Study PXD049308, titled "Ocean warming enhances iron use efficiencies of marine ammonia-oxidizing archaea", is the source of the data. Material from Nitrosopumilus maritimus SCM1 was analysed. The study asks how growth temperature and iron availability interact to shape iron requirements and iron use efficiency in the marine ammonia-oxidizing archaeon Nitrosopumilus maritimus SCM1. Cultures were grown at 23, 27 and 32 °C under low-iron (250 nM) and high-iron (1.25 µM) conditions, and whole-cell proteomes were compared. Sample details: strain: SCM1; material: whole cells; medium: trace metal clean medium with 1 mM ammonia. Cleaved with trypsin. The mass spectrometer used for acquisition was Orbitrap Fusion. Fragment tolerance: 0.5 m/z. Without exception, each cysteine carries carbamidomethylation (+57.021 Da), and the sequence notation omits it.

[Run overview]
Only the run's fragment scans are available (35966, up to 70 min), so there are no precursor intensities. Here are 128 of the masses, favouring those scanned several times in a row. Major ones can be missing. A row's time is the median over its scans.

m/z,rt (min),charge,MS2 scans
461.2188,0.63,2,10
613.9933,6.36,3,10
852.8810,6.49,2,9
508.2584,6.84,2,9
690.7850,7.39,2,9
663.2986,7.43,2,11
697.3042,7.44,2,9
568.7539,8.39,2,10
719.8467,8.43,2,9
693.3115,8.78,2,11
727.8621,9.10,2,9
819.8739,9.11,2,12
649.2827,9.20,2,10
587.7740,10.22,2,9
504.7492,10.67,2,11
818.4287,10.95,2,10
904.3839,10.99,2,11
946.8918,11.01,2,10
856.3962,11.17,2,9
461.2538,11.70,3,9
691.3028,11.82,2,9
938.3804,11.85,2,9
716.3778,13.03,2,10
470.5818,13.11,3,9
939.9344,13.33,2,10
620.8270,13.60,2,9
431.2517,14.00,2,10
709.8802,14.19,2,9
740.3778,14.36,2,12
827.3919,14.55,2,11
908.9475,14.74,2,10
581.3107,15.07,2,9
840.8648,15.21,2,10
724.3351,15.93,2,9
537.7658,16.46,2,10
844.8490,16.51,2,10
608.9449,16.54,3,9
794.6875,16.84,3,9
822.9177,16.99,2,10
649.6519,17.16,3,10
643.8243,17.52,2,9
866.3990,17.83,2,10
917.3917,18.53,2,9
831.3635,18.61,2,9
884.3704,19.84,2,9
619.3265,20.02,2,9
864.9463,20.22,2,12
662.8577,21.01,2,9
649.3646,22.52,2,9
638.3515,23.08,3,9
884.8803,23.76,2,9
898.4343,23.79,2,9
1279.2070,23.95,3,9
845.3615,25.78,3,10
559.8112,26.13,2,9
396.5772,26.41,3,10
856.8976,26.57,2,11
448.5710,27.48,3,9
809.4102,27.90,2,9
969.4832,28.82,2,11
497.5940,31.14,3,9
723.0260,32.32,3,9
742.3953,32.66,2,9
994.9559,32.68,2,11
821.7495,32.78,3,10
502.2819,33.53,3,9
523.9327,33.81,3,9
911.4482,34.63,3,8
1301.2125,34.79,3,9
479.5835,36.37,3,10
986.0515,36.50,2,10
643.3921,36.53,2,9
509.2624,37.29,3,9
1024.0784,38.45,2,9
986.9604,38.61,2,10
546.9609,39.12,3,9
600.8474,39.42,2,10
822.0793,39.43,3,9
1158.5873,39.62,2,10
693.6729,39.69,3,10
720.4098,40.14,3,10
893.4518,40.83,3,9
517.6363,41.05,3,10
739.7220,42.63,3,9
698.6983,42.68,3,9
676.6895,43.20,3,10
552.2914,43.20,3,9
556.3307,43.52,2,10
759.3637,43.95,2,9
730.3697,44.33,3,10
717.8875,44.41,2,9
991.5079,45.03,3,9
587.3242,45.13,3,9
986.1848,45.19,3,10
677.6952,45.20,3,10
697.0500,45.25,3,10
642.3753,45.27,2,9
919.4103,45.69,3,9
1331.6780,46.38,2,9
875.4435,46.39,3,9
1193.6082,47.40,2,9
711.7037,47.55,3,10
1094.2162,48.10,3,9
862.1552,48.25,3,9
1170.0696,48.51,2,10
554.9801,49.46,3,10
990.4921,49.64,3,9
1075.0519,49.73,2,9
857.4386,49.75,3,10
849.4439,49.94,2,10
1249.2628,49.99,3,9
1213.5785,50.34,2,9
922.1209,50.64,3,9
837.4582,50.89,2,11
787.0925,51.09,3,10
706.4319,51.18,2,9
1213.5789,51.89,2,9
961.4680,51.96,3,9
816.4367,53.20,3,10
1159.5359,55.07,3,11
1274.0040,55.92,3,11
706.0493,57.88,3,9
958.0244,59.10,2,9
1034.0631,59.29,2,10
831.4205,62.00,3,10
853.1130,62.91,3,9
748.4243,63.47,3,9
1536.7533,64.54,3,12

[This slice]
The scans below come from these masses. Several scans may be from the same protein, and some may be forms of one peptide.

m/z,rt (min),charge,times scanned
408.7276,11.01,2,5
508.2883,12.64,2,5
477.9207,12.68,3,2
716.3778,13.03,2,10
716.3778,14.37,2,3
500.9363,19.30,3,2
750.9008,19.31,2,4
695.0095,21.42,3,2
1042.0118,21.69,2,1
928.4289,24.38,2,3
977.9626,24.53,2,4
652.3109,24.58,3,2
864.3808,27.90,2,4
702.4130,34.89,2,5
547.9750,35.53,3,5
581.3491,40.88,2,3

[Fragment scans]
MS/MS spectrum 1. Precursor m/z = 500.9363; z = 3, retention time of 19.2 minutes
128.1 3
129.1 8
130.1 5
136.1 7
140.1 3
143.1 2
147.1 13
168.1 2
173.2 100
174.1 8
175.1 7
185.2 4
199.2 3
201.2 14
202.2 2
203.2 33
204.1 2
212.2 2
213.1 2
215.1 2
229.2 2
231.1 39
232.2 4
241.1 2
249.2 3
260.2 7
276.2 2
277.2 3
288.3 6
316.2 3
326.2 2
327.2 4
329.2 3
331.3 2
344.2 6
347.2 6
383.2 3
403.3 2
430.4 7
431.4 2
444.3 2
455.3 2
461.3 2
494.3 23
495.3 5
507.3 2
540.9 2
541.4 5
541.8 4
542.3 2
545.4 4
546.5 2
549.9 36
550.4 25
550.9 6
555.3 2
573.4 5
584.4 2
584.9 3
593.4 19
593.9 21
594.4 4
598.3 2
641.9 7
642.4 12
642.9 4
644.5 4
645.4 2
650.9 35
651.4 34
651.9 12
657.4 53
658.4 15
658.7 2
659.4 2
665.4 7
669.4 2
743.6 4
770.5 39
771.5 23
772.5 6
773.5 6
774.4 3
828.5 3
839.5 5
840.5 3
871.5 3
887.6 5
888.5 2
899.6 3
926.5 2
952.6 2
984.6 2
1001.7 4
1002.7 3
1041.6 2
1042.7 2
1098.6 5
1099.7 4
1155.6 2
Ranked matches:
* SLDSPNDKVDGILK (confidence 0.99)
Peaks accounted for: 173.2: a_2+ | 549.9: y_10++ | 650.9: y_12++ | 593.4: y_11++ | 201.2: b_2+ | 147.1: y_1+ | 129.1: y_1-H2O+ | 260.2: y_2+ | 430.4: y_4+ | 288.3: a_3+ | 1098.6: y_10+ | 887.6: y_8+ | 1001.7: y_9+ | 644.5: y_6+ | 545.4: y_5+ | 1099.7: y_10+ iso1 | 1002.7: y_9+ iso1 | 316.2: b_3+ | 431.4: y_4+ iso1 | 888.5: y_8+ iso1 | 546.5: y_5+ iso1

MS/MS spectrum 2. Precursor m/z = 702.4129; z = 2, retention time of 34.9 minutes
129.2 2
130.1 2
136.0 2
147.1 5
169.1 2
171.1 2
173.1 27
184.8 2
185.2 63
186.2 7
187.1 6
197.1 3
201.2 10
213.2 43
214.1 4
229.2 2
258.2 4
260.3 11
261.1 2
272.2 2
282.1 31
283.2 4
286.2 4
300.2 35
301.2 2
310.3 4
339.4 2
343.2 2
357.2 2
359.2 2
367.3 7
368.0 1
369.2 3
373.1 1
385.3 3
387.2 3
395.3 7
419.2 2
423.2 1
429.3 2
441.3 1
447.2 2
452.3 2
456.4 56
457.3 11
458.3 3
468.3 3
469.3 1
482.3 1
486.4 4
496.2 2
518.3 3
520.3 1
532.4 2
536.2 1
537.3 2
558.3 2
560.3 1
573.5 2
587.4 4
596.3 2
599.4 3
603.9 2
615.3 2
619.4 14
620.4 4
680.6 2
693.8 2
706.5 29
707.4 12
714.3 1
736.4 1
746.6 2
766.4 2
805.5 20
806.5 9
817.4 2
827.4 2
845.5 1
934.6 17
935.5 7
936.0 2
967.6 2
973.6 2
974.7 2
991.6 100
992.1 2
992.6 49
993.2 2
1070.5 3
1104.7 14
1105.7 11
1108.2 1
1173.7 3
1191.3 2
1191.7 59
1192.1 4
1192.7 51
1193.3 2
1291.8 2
Ranked matches:
* LVSIGEVSYPVLK (confidence 0.99)
Peaks accounted for: 991.6: y_9+ | 185.2: a_2+ | 1191.7: y_11+ | 456.4: y_4+ | 213.2: b_2+ | 300.2: b_3+ | 282.1: b_3-H2O+ | 706.5: y_6+ | 805.5: y_7+ | 934.6: y_8+ | 1104.7: y_10+ | 619.4: y_5+ | 707.4: y_6+ iso1 | 1105.7: y_10+ iso1 | 260.3: y_2+ | 457.3: y_4+ iso1 | 806.5: y_7+ iso1 | 935.5: y_8+ iso1 | 395.3: b_4-H2O+ | 147.1: y_1+ | 587.4: y_11-H2O++ | 620.4: y_5+ iso1 | 385.3: a_4+ | 599.4: b_6+ | 1173.7: y_11-H2O+ | 359.2: y_3+ | 130.1: y_1-NH3+

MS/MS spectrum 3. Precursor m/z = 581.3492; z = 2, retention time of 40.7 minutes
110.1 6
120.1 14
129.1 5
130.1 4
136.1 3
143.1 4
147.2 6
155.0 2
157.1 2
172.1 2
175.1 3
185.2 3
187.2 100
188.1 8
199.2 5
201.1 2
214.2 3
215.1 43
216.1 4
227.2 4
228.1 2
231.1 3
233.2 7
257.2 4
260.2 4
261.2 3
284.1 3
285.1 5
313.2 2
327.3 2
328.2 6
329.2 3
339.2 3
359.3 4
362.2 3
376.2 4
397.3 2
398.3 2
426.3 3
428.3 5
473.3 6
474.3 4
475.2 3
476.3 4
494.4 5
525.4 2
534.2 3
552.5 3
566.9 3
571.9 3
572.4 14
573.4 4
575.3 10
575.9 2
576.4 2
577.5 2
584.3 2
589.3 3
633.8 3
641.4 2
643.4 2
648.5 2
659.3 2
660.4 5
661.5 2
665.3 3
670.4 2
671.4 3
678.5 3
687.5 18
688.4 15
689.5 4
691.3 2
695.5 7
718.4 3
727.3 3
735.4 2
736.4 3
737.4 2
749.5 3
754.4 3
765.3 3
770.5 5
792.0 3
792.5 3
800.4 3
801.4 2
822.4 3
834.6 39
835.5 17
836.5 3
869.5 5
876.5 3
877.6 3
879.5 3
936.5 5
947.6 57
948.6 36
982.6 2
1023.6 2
Ranked matches:
* TILFDVNVLK (confidence 0.99)
Peaks accounted for: 187.2: a_2+ | 947.6: y_8+ | 215.1: b_2+ | 834.6: y_7+ | 948.6: y_8+ iso1 | 687.5: y_6+ | 835.5: y_7+ iso1 | 120.1: immonium F | 328.2: b_3+ | 147.2: y_1+ | 473.3: y_4+ | 129.1: y_1-H2O+ | 260.2: y_2+ | 359.3: y_3+ | 671.4: b_6-H2O+ | 670.4: y_6-NH3+

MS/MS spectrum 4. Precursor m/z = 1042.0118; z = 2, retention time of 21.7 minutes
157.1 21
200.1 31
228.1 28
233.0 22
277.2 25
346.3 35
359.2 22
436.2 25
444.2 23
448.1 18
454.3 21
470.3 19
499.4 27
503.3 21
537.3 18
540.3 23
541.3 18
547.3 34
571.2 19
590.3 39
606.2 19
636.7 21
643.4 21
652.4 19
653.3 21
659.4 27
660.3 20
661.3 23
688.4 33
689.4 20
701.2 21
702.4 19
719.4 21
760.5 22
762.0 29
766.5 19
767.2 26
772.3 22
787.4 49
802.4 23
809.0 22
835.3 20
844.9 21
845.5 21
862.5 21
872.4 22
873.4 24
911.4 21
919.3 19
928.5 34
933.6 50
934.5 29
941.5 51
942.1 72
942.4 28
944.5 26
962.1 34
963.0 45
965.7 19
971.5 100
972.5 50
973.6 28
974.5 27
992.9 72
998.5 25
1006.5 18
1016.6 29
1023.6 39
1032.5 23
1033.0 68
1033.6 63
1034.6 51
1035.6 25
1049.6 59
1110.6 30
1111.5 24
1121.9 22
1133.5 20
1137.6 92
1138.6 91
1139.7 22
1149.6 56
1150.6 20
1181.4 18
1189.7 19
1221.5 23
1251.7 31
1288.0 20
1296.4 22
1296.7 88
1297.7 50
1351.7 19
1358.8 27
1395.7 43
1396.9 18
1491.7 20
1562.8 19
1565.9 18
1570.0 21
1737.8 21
Ranked matches:
* VKDSEEVFDTTLEEDAKK (confidence 0.99)
Peaks accounted for: 1296.7: y_11+ | 992.9: y_17++ | 1033.0: precursor-H2O++ | 1049.6: b_9+ | 1149.6: y_10+ | 1034.6: y_9+ | 1297.7: y_11+ iso1 | 933.6: y_8+ | 787.4: b_7+ | 1395.7: y_12+ | 590.3: y_5+ | 346.3: y_3+ | 928.5: y_16++ | 688.4: b_6+ | 1251.7: b_11+ | 200.1: a_2+ | 1016.6: y_9-H2O+ | 228.1: b_2+ | 1035.6: y_9+ iso1 | 1032.5: b_9-NH3+ | 1737.8: b_15+ | 719.4: y_6+ | 1133.5: b_10-NH3+ | 1396.9: y_12+ iso1

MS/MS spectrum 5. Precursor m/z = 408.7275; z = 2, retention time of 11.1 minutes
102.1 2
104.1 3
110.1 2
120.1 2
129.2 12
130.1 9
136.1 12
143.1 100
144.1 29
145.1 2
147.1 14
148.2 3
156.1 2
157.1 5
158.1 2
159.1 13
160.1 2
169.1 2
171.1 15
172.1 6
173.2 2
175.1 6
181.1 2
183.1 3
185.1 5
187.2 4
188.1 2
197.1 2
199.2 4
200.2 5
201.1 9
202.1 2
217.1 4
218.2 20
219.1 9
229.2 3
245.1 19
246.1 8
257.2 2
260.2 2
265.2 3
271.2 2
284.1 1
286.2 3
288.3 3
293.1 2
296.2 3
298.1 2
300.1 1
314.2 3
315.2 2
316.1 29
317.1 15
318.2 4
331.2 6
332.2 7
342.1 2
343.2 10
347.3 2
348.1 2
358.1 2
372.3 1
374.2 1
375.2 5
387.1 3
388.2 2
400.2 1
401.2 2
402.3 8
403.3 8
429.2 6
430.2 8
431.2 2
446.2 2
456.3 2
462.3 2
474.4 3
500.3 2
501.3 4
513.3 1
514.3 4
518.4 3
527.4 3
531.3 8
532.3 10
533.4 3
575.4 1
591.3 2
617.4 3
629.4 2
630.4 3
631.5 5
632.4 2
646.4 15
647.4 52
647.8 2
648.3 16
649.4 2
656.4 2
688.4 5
Ranked matches:
* GLDEALAK (confidence 0.99)
Peaks accounted for: 143.1: a_2+ | 218.2: y_2+ | 646.4: y_6+ | 171.1: b_2+ | 147.1: y_1+ | 129.2: y_1-H2O+ | 201.1: y_2-NH3+ | 402.3: y_4+ | 531.3: y_5+ | 331.2: y_3+ | 200.2: y_2-H2O+ | 514.3: y_5-NH3+ | 286.2: b_3+ | 314.2: y_3-NH3+ | 629.4: y_6-NH3+

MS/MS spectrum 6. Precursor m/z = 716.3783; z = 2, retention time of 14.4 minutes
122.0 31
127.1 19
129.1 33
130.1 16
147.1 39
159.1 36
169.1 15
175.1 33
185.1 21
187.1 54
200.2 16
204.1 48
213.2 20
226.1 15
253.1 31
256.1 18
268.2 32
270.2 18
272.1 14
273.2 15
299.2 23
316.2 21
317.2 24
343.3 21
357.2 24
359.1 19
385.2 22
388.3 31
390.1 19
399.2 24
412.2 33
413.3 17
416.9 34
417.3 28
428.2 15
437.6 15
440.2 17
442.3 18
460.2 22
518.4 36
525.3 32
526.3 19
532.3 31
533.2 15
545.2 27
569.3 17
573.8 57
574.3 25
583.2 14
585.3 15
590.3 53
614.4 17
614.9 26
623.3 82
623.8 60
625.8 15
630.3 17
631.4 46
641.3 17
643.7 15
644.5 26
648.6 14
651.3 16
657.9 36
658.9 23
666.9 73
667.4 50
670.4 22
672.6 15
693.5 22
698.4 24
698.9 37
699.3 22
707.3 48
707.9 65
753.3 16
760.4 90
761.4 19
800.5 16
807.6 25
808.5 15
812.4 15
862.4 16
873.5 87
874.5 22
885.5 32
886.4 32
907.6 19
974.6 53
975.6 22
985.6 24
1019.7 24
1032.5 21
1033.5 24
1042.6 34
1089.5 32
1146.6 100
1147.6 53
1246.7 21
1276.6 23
Ranked matches:
* VSVGDTIEVDNKR (confidence 0.99)
Peaks accounted for: 1146.6: y_10+ | 760.4: y_6+ | 873.5: y_7+ | 623.3: y_11++ | 666.9: y_12++ | 573.8: y_10++ | 187.1: b_2+ | 974.6: y_8+ | 1147.6: y_10+ iso1 | 707.3: precursor-H2O++ | 631.4: y_5+ | 159.1: a_2+ | 175.1: y_1+ | 268.2: b_3-H2O+ | 1089.5: y_9+ | 532.3: y_4+ | 417.3: y_3+ | 399.2: y_3-H2O+ | 975.6: y_8+ iso1 | 874.5: y_7+ iso1 | 343.3: b_4+ | 761.4: y_6+ iso1 | 614.4: y_5-NH3+ or y_11-H2O++ | 440.2: b_5-H2O+ | 533.2: y_4+ iso1 | 169.1: b_2-H2O+

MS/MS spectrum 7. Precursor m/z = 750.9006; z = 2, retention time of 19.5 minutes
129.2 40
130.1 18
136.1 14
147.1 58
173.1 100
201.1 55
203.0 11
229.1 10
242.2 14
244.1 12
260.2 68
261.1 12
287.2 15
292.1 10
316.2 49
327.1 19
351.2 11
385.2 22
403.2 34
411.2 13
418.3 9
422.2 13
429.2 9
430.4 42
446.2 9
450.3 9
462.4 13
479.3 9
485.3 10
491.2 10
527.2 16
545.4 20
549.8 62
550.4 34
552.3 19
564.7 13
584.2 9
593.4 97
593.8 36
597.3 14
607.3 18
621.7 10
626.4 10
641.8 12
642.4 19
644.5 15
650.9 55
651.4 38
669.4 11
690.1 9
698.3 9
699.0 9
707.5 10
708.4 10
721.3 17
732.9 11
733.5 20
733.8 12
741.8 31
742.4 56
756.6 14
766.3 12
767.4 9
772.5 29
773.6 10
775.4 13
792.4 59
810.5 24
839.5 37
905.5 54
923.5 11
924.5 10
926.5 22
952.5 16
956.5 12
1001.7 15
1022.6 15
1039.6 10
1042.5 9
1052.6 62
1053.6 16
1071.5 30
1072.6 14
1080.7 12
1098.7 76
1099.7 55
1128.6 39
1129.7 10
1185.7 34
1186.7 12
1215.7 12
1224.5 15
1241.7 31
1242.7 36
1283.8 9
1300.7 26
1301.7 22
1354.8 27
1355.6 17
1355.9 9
Same neutral mass as scan 1, at another charge and at about the same time. Recurring here: that scan's y_4+, y_5+, y_6+, y_9+, y_10+, y_10++, y_11++ and y_12++.
Ranked matches:
* SLDSPNDKVDGILK (confidence 0.99)
Peaks accounted for: 173.1: a_2+ | 593.4: y_11++ | 1098.7: y_10+ | 260.2: y_2+ | 549.8: y_10++ | 147.1: y_1+ | 201.1: b_2+ | 1099.7: y_10+ iso1 | 650.9: y_12++ | 316.2: b_3+ | 430.4: y_4+ | 129.2: y_1-H2O+ | 1128.6: b_11+ | 839.5: b_8-H2O+ | 1185.7: y_11+ | 403.2: b_4+ | 1241.7: b_12+ | 741.8: precursor-H2O++ | 1071.5: b_10+ | 772.5: y_7+ | 1354.8: b_13+ | 1300.7: y_12+ | 1301.7: y_12+ iso1 | 385.2: b_4-H2O+ | 545.4: y_5+ | 1355.6: b_13+ iso1 | 644.5: y_6+ | 1001.7: y_9+ | 1072.6: b_10+ iso1 | 597.3: b_6-NH3+ | 956.5: b_9+ | 1080.7: y_10-H2O+ | 1186.7: y_11+ iso1 | 626.4: y_6-H2O+ | 707.5: y_13++ | 773.6: y_7+ iso1 | 1129.7: b_11+ iso1

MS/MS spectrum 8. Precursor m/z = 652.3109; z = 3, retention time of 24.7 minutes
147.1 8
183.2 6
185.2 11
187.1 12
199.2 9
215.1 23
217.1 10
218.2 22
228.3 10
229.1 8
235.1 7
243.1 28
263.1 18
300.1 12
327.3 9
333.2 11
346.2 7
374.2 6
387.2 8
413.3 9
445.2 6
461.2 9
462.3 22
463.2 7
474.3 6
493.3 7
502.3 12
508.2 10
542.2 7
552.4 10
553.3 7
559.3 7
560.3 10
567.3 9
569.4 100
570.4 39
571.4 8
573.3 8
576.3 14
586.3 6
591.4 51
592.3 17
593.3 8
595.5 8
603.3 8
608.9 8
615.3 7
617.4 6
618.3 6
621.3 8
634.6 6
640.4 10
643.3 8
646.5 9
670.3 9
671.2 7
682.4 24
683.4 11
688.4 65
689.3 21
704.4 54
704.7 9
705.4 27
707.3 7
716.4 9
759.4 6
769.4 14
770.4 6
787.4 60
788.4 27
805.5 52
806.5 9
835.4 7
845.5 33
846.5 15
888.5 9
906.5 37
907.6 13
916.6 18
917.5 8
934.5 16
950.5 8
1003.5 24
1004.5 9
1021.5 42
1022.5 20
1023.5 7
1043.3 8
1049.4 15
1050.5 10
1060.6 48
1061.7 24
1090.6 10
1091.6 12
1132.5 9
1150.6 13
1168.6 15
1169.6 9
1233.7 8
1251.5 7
Compared with scan 4, this peptide measures about 128.10 Da lighter. The peaks in common include that scan's b_2+, b_6+, b_7+ and b_11+. Shifted by that mass: that scan's y_3+ to 218.2 (y_2+ here), y_5+ to 462.3 (y_4+ here), y_6+ to 591.4 (y_5+ here), y_8+ to 805.5 (y_7+ here), y_9+ to 906.5 (y_8+ here).
Ranked matches:
* VKDSEEVFDTTLEEDAK (confidence 0.99)
Peaks accounted for: 688.4: b_6+ | 787.4: b_7+ | 704.4: y_6+ | 805.5: y_7+ | 591.4: y_5+ | 1021.5: y_9+ | 906.5: y_8+ | 1003.5: y_9-H2O+ | 462.3: y_4+ | 218.2: y_2+ | 689.3: b_6+ iso1 | 1022.5: y_9+ iso1 | 592.3: y_5+ iso1 | 934.5: b_8+ | 1168.6: y_10+ | 769.4: b_7-H2O+ | 1150.6: b_10+ | 907.6: y_8+ iso1 | 333.2: y_3+ | 228.3: b_2+ | 646.5: precursor-H2O+++ | 413.3: b_4-NH3+ | 1132.5: b_10-H2O+ | 806.5: y_7+ iso1 | 888.5: y_8-H2O+ | 1004.5: y_9-H2O+ iso1 | 1169.6: y_10+ iso1 | 573.3: y_5-H2O+ | 1233.7: b_11-H2O+ | 147.1: y_1+ | 1251.5: b_11+ | 463.2: y_4+ iso1 | 542.2: b_5-NH3+ | 559.3: b_5+ | 617.4: b_11-H2O++ | 634.6: y_11++ | 759.4: a_7+

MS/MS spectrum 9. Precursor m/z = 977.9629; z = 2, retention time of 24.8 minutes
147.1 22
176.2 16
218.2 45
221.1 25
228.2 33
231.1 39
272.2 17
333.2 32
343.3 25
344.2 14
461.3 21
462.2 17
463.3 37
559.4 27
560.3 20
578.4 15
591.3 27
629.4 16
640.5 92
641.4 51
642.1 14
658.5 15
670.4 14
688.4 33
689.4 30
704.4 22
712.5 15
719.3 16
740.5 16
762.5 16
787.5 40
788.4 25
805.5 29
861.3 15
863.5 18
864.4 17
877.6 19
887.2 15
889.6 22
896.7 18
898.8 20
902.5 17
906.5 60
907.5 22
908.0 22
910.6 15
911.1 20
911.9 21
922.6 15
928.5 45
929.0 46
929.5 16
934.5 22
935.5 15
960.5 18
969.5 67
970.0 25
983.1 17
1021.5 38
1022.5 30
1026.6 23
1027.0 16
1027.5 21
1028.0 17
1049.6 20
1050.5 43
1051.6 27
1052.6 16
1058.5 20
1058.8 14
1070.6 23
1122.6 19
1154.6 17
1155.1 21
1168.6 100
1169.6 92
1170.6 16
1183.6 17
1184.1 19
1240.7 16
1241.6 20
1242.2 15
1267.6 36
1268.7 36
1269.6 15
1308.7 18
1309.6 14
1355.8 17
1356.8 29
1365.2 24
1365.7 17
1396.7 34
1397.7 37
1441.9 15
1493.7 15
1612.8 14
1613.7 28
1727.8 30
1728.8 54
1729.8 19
The same neutral mass as scan 8, in a different charge state and at about the same time. Recurring here: that scan's y_3+, y_4+, y_5+, y_6+, y_7+, y_8+, y_9+ and y_10+.
Ranked matches:
* VKDSEEVFDTTLEEDAK (confidence 0.99)
Peaks accounted for: 1168.6: y_10+ | 1169.6: y_10+ iso1 | 906.5: y_8+ | 218.2: y_2+ | 928.5: y_16++ | 787.5: b_7+ | 1021.5: y_9+ | 1267.6: y_11+ | 1268.7: y_11+ iso1 | 1396.7: y_12+ | 688.4: b_6+ | 228.2: b_2+ | 333.2: y_3+ | 1727.8: y_15+ | 1022.5: y_9+ iso1 | 805.5: y_7+ | 591.3: y_5+ | 559.4: b_5+ | 343.3: b_3+ | 934.5: b_8+ | 147.1: y_1+ | 704.4: y_6+ | 907.5: y_8+ iso1 | 1049.6: b_9+ | 1122.6: a_10+ | 462.2: y_4+ | 935.5: b_8+ iso1 | 1493.7: b_13+ | 1612.8: y_14+ | 670.4: b_6-H2O+

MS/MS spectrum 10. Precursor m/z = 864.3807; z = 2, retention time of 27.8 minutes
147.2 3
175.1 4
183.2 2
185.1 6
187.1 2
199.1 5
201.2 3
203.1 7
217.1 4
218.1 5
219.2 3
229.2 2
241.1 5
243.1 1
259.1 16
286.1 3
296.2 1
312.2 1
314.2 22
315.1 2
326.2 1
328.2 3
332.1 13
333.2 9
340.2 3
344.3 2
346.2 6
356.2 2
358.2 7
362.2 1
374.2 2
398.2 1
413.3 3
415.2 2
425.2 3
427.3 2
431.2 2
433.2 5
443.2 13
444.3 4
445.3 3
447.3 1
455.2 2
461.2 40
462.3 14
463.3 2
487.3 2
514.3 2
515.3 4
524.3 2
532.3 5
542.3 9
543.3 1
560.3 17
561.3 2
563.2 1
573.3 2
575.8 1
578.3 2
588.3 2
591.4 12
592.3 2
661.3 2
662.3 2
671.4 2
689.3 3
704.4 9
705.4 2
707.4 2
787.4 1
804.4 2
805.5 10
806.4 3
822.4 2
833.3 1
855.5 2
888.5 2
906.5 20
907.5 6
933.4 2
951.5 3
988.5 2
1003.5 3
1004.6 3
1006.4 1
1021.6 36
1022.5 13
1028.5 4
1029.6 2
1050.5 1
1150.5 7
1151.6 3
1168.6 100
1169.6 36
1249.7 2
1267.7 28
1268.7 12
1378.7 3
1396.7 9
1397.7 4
Against scan 8, this peptide measures about 227.16 Da lighter. The peaks in common include that scan's y_3+, y_4+, y_5+, y_6+, y_7+, y_8+, y_9+ and y_10+. Moved by the same mass: scan 8's b_5+ to 332.1 (b_3+ here), b_6+ to 461.2 (b_4+ here), b_7+ to 560.3 (b_5+ here), b_8+ to 707.4 (b_6+ here).
Ranked matches:
* DSEEVFDTTLEEDAK (confidence 0.99)
Peaks accounted for: 1168.6: y_10+ | 461.2: b_4+ | 1021.6: y_9+ | 1169.6: y_10+ iso1 | 1267.7: y_11+ | 314.2: b_3-H2O+ | 906.5: y_8+ | 560.3: b_5+ | 462.3: y_4+ | 1022.5: y_9+ iso1 | 443.2: b_4-H2O+ | 332.1: b_3+ | 591.4: y_5+ | 1268.7: y_11+ iso1 | 805.5: y_7+ | 704.4: y_6+ | 1396.7: y_12+ | 333.2: y_3+ | 542.3: b_5-H2O+ | 1150.5: y_10-H2O+ | 203.1: b_2+ | 185.1: b_2-H2O+ | 907.5: y_8+ iso1 | 532.3: a_5+ | 218.1: y_2+ | 433.2: a_4+ | 175.1: a_2+ | 1397.7: y_12+ iso1 | 1003.5: y_9-H2O+ | 689.3: b_6-H2O+ | 806.4: y_7+ iso1 | 147.2: y_1+ | 201.2: y_2-NH3+ | 1378.7: y_12-H2O+ | 705.4: y_6+ iso1 | 707.4: b_6+ | 592.3: y_5+ iso1 | 1249.7: y_11-H2O+ | 561.3: b_5+ iso1 | 463.3: y_4+ iso1 | 543.3: b_5-H2O+ iso1

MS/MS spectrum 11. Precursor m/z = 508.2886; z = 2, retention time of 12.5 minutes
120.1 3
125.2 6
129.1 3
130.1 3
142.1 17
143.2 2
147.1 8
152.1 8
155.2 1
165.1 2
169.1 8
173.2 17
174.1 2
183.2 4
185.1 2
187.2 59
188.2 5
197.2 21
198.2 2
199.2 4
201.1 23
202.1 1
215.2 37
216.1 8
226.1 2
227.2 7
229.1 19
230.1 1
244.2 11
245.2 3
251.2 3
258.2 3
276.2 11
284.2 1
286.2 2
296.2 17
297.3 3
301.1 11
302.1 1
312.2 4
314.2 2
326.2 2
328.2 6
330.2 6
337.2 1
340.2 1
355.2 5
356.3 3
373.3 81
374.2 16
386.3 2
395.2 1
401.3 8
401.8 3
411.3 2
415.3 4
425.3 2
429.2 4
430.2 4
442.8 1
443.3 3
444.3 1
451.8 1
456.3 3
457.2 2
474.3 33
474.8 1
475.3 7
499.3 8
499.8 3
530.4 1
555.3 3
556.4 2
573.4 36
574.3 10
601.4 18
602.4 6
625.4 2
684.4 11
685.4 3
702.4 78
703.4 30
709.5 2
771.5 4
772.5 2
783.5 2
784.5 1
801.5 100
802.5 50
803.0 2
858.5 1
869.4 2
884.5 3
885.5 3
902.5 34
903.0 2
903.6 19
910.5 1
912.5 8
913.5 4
Ranked matches:
* LTVEVTPEK (confidence 0.99)
Peaks accounted for: 801.5: y_7+ | 373.3: y_3+ | 702.4: y_6+ | 187.2: a_2+ | 802.5: y_7+ iso1 | 215.2: b_2+ | 573.4: y_5+ | 902.5: y_8+ | 474.3: y_4+ | 703.4: y_6+ iso1 | 197.2: b_2-H2O+ | 296.2: b_3-H2O+ | 374.2: y_3+ iso1 | 684.4: y_6-H2O+ | 276.2: y_2+ | 574.3: y_5+ iso1 | 401.3: y_7++ | 499.3: precursor-H2O++ | 147.1: y_1+ | 355.2: y_3-H2O+ | 415.3: a_4+ | 456.3: y_4-H2O+ | 130.1: y_1-NH3+ | 884.5: y_8-H2O+ | 555.3: y_5-H2O+ | 129.1: y_1-H2O+ | 258.2: y_2-H2O+ | 443.3: b_4+ | 314.2: b_3+ | 869.4: b_8+

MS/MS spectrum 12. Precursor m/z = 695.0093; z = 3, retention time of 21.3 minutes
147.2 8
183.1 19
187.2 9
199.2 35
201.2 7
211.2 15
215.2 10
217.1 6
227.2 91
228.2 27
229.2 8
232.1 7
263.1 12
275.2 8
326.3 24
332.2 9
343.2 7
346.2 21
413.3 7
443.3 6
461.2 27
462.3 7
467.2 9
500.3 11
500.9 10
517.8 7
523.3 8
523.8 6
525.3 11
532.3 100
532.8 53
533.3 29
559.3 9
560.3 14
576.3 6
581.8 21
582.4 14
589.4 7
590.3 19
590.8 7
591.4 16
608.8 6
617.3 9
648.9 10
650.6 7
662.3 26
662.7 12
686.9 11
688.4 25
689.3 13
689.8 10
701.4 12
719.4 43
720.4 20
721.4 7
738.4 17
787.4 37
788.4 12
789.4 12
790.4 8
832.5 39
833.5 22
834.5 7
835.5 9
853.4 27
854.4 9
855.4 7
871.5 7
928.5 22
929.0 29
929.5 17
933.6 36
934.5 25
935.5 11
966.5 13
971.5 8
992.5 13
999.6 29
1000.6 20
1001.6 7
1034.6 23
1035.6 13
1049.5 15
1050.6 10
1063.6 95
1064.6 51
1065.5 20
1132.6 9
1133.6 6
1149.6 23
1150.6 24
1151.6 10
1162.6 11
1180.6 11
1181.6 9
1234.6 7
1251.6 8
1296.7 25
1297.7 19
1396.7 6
Same neutral mass as scan 4, at another charge and at about the same time. Recurring here: scan 4's y_5+, y_6+, y_8+, y_9+, y_10+, y_11+, y_16++ and y_17++.
Ranked matches:
* VKDSEEVFDTTLEEDAKK (confidence 0.99)
Peaks accounted for: 719.4: y_6+ | 832.5: y_7+ | 787.4: b_7+ | 933.6: y_8+ | 461.2: y_4+ | 1296.7: y_11+ | 688.4: b_6+ | 326.3: b_3-NH3+ | 1150.6: b_10+ | 1149.6: y_10+ | 1034.6: y_9+ | 928.5: y_16++ | 833.5: y_7+ iso1 | 346.2: y_3+ | 720.4: y_6+ iso1 | 590.3: y_5+ | 1297.7: y_11+ iso1 | 738.4: b_13-H2O++ | 1049.5: b_9+ | 211.2: b_2-NH3+ | 689.3: b_6+ iso1 | 1035.6: y_9+ iso1 | 992.5: y_17++ | 788.4: b_7+ iso1 | 701.4: y_6-H2O+ | 525.3: b_9++ | 1050.6: b_9+ iso1 | 648.9: y_11++ | 1151.6: b_10+ iso1 | 1132.6: b_10-H2O+ or y_10-NH3+ | 559.3: b_5+ | 617.3: b_11-H2O++ | 147.2: y_1+ | 1251.6: b_11+ | 275.2: y_2+ | 343.2: b_3+ | 1234.6: b_11-NH3+ | 517.8: y_9++ | 462.3: y_4+ iso1 | 413.3: b_4-NH3+ | 443.3: y_4-H2O+

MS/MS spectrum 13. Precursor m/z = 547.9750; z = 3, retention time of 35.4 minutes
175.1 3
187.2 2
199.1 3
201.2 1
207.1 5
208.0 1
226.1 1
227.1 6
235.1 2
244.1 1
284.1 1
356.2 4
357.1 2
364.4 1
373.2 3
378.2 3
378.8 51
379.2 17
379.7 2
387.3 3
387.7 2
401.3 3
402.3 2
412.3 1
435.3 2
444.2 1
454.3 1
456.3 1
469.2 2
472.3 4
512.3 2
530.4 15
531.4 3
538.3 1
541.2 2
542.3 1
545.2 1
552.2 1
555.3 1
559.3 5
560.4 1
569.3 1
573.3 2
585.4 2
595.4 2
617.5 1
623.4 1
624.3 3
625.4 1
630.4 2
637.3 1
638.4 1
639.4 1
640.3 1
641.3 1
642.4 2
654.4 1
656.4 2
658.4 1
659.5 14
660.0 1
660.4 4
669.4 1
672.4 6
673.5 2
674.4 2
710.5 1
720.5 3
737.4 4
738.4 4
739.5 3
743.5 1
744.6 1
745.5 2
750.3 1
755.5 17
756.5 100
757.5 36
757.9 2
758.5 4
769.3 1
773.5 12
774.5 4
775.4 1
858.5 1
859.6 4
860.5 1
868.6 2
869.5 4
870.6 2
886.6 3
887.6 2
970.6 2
Ranked matches:
* DKEVSITIPEEILR (confidence 0.99)
Peaks accounted for: 756.5: y_6+ | 757.5: y_6+ iso1 | 530.4: y_4+ | 659.5: y_5+ | 773.5: b_7+ | 672.4: b_6+ | 559.3: b_5+ | 869.5: y_7+ | 472.3: b_4+ | 356.2: b_3-NH3+ | 738.4: y_6-H2O+ | 774.5: b_7+ iso1 | 531.4: y_4+ iso1 | 387.3: b_7++ | 175.1: y_1+ | 401.3: y_3+ | 373.2: b_3+ | 886.6: b_8+ | 512.3: y_4-H2O+ | 870.6: y_7+ iso1 | 970.6: y_8+ | 187.2: b_3++ | 887.6: b_8+ iso1 | 673.5: b_6+ iso1 | 560.4: b_5+ iso1

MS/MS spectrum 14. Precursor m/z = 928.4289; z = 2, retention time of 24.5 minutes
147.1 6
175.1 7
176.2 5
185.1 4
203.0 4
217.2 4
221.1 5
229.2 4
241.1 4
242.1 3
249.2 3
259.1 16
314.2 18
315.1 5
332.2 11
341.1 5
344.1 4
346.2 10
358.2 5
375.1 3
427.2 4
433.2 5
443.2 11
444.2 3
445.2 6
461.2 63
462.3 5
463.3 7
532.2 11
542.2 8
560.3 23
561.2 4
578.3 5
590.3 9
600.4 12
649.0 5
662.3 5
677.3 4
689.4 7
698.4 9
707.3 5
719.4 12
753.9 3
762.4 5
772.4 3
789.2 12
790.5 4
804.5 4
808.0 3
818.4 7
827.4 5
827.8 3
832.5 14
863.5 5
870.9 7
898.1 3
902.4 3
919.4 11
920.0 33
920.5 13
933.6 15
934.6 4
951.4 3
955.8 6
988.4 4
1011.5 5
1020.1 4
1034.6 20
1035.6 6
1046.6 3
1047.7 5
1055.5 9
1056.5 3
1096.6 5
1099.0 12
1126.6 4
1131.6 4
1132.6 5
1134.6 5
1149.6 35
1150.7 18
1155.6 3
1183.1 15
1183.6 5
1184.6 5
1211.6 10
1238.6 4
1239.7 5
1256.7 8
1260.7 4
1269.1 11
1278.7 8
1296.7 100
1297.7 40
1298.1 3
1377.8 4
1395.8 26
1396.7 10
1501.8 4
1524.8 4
Against scan 10, this peptide measures about 128.10 Da heavier. Recurring here: scan 10's b_2+, b_3+, b_4+, b_5+, b_6+ and y_1+. Moved by the same mass: scan 10's y_2+ to 346.2 (y_3+ here), y_4+ to 590.3 (y_5+ here), y_5+ to 719.4 (y_6+ here), y_6+ to 832.5 (y_7+ here), y_7+ to 933.6 (y_8+ here).
Ranked matches:
* DSEEVFDTTLEEDAKK (confidence 0.99)
Peaks accounted for: 1296.7: y_11+ | 461.2: b_4+ | 1297.7: y_11+ iso1 | 1149.6: y_10+ | 1395.8: y_12+ | 560.3: b_5+ | 1034.6: y_9+ | 314.2: b_3-H2O+ | 1150.7: y_10+ iso1 | 933.6: y_8+ | 832.5: y_7+ | 719.4: y_6+ | 919.4: precursor-H2O++ | 332.2: b_3+ | 443.2: b_4-H2O+ | 532.2: a_5+ | 346.2: y_3+ | 1396.7: y_12+ iso1 | 590.3: y_5+ | 698.4: y_12++ | 1278.7: y_11-H2O+ | 542.2: b_5-H2O+ | 689.4: b_6-H2O+ | 175.1: a_2+ | 1035.6: y_9+ iso1 | 147.1: y_1+ | 707.3: b_6+ | 433.2: a_4+ | 827.4: y_14++ | 1132.6: y_10-NH3+ | 649.0: y_11++ | 462.3: b_4+ iso1 | 1131.6: y_10-H2O+ | 203.0: b_2+ | 1238.6: a_11+ | 934.6: y_8+ iso1 | 561.2: b_5+ iso1 | 804.5: b_7-H2O+ | 1524.8: y_13+ | 185.1: b_2-H2O+ | 444.2: b_4-H2O+ iso1

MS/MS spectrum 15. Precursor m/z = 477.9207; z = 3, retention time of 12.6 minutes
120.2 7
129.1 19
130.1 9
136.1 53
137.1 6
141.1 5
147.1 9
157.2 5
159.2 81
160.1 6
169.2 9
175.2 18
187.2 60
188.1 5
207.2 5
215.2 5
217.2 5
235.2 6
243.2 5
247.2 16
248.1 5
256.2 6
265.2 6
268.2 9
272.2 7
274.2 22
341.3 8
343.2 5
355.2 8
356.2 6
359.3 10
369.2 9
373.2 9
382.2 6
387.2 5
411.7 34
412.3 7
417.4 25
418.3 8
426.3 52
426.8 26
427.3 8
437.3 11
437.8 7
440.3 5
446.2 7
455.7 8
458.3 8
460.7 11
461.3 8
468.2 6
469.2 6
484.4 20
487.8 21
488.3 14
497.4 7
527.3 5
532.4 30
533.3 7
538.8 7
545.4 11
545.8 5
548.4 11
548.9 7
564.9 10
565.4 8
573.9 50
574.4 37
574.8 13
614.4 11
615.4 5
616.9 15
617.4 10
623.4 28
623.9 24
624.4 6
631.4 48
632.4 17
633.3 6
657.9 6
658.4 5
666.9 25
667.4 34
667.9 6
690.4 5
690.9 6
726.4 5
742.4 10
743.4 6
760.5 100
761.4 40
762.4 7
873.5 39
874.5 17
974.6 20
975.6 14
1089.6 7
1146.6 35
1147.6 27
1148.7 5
Same neutral mass as scan 6, in a different charge state, but 2 min earlier. Recurring here: that scan's y_6+, y_7+, y_8+, y_9+, y_10+, y_10++, y_11++ and y_12++.
Ranked matches:
* VSVGDTIEVDNKR (confidence 0.99)
Peaks accounted for: 760.5: y_6+ | 159.2: a_2+ | 187.2: b_2+ | 573.9: y_10++ | 631.4: y_5+ | 761.4: y_6+ iso1 | 873.5: y_7+ | 1146.6: y_10+ | 532.4: y_4+ | 623.4: y_11++ | 1147.6: y_10+ iso1 | 417.4: y_3+ | 666.9: y_12++ | 487.8: y_8++ | 974.6: y_8+ | 175.2: y_1+ | 632.4: y_5+ iso1 | 874.5: y_7+ iso1 | 975.6: y_8+ iso1 | 545.4: y_9++ | 614.4: y_5-NH3+ or y_11-H2O++ | 437.3: y_7++ | 742.4: y_6-H2O+ | 169.2: b_2-H2O+ | 268.2: b_3-H2O+ | 458.3: b_5+ | 418.3: y_3+ iso1 | 533.3: y_4+ iso1 | 1089.6: y_9+ | 157.2: y_1-H2O+ | 440.3: b_5-H2O+ | 343.2: b_4+

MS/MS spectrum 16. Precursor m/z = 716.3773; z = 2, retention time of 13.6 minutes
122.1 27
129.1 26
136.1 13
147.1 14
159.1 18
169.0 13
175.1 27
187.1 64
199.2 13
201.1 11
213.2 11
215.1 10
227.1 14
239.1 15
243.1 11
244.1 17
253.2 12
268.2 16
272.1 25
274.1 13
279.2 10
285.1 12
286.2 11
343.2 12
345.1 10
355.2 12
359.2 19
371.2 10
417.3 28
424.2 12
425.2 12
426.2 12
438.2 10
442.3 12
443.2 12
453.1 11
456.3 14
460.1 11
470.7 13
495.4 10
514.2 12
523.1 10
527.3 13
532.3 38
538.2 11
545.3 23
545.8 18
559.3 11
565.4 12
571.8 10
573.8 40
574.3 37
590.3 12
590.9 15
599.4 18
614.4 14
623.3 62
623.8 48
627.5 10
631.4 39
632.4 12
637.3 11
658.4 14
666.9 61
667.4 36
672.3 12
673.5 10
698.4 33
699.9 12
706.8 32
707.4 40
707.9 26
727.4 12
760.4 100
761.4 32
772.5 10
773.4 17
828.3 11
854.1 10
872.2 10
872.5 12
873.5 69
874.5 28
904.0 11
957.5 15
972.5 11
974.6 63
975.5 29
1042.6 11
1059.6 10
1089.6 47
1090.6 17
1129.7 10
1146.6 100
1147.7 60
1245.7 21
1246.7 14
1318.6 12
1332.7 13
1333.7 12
Same neutral mass as scan 15, at another charge. The peaks in common include scan 15's y_7+, y_8+, y_9+, y_9++, y_10+, y_10++, y_11++ and y_12++.
Ranked matches:
* VSVGDTIEVDNKR (confidence 0.99)
Peaks accounted for: 1146.6: y_10+ | 760.4: y_6+ | 873.5: y_7+ | 187.1: b_2+ | 974.6: y_8+ | 623.3: y_11++ | 666.9: y_12++ | 1147.7: y_10+ iso1 | 1089.6: y_9+ | 707.4: precursor-H2O++ | 573.8: y_10++ | 631.4: y_5+ | 532.3: y_4+ | 761.4: y_6+ iso1 | 975.5: y_8+ iso1 | 417.3: y_3+ | 874.5: y_7+ iso1 | 175.1: y_1+ | 545.3: y_9++ | 1245.7: y_11+ | 159.1: a_2+ | 1090.6: y_9+ iso1 | 268.2: b_3-H2O+ | 1246.7: y_11+ iso1 | 1332.7: y_12+ | 169.0: b_2-H2O+ | 1333.7: y_12+ iso1 | 514.2: y_4-H2O+ | 343.2: b_4+ | 672.3: b_7+ | 632.4: y_5+ iso1 | 559.3: b_6+

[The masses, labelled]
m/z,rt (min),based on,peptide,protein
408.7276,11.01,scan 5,GLDEALAK,Peptidyl-prolyl cis-trans isomerase (A9A2U9)
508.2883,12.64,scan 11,LTVEVTPEK,Peptidyl-prolyl cis-trans isomerase (A9A2U9)
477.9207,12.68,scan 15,VSVGDTIEVDNKR,Peptidyl-prolyl cis-trans isomerase (A9A2U9)
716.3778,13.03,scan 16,VSVGDTIEVDNKR,Peptidyl-prolyl cis-trans isomerase (A9A2U9)
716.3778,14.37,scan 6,VSVGDTIEVDNKR,Peptidyl-prolyl cis-trans isomerase (A9A2U9)
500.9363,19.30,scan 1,SLDSPNDKVDGILK,Peptidyl-prolyl cis-trans isomerase (A9A2U9)
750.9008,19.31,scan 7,SLDSPNDKVDGILK,Peptidyl-prolyl cis-trans isomerase (A9A2U9)
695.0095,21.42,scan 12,VKDSEEVFDTTLEEDAKK,Peptidyl-prolyl cis-trans isomerase (A9A2U9)
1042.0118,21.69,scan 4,VKDSEEVFDTTLEEDAKK,Peptidyl-prolyl cis-trans isomerase (A9A2U9)
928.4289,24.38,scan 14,DSEEVFDTTLEEDAKK,Peptidyl-prolyl cis-trans isomerase (A9A2U9)
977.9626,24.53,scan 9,VKDSEEVFDTTLEEDAK,Peptidyl-prolyl cis-trans isomerase (A9A2U9)
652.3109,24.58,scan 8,VKDSEEVFDTTLEEDAK,Peptidyl-prolyl cis-trans isomerase (A9A2U9)
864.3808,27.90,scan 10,DSEEVFDTTLEEDAK,Peptidyl-prolyl cis-trans isomerase (A9A2U9)
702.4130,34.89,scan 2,LVSIGEVSYPVLK,Peptidyl-prolyl cis-trans isomerase (A9A2U9)
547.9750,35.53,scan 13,DKEVSITIPEEILR,Peptidyl-prolyl cis-trans isomerase (A9A2U9)
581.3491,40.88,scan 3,TILFDVNVLK,Peptidyl-prolyl cis-trans isomerase (A9A2U9)

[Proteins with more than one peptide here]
- Scans 1, 2, 3, 4, 5, 6, 7, 8, 9, 10, 11, 12, 13, 14, 15 and 16: 11 peptides of Peptidyl-prolyl cis-trans isomerase (Nmar_1730, A9A2U9). These scans cover residues 17-34, 48-68, 75-83, 108-120, 143-166 and 182-195 of its 248 residues.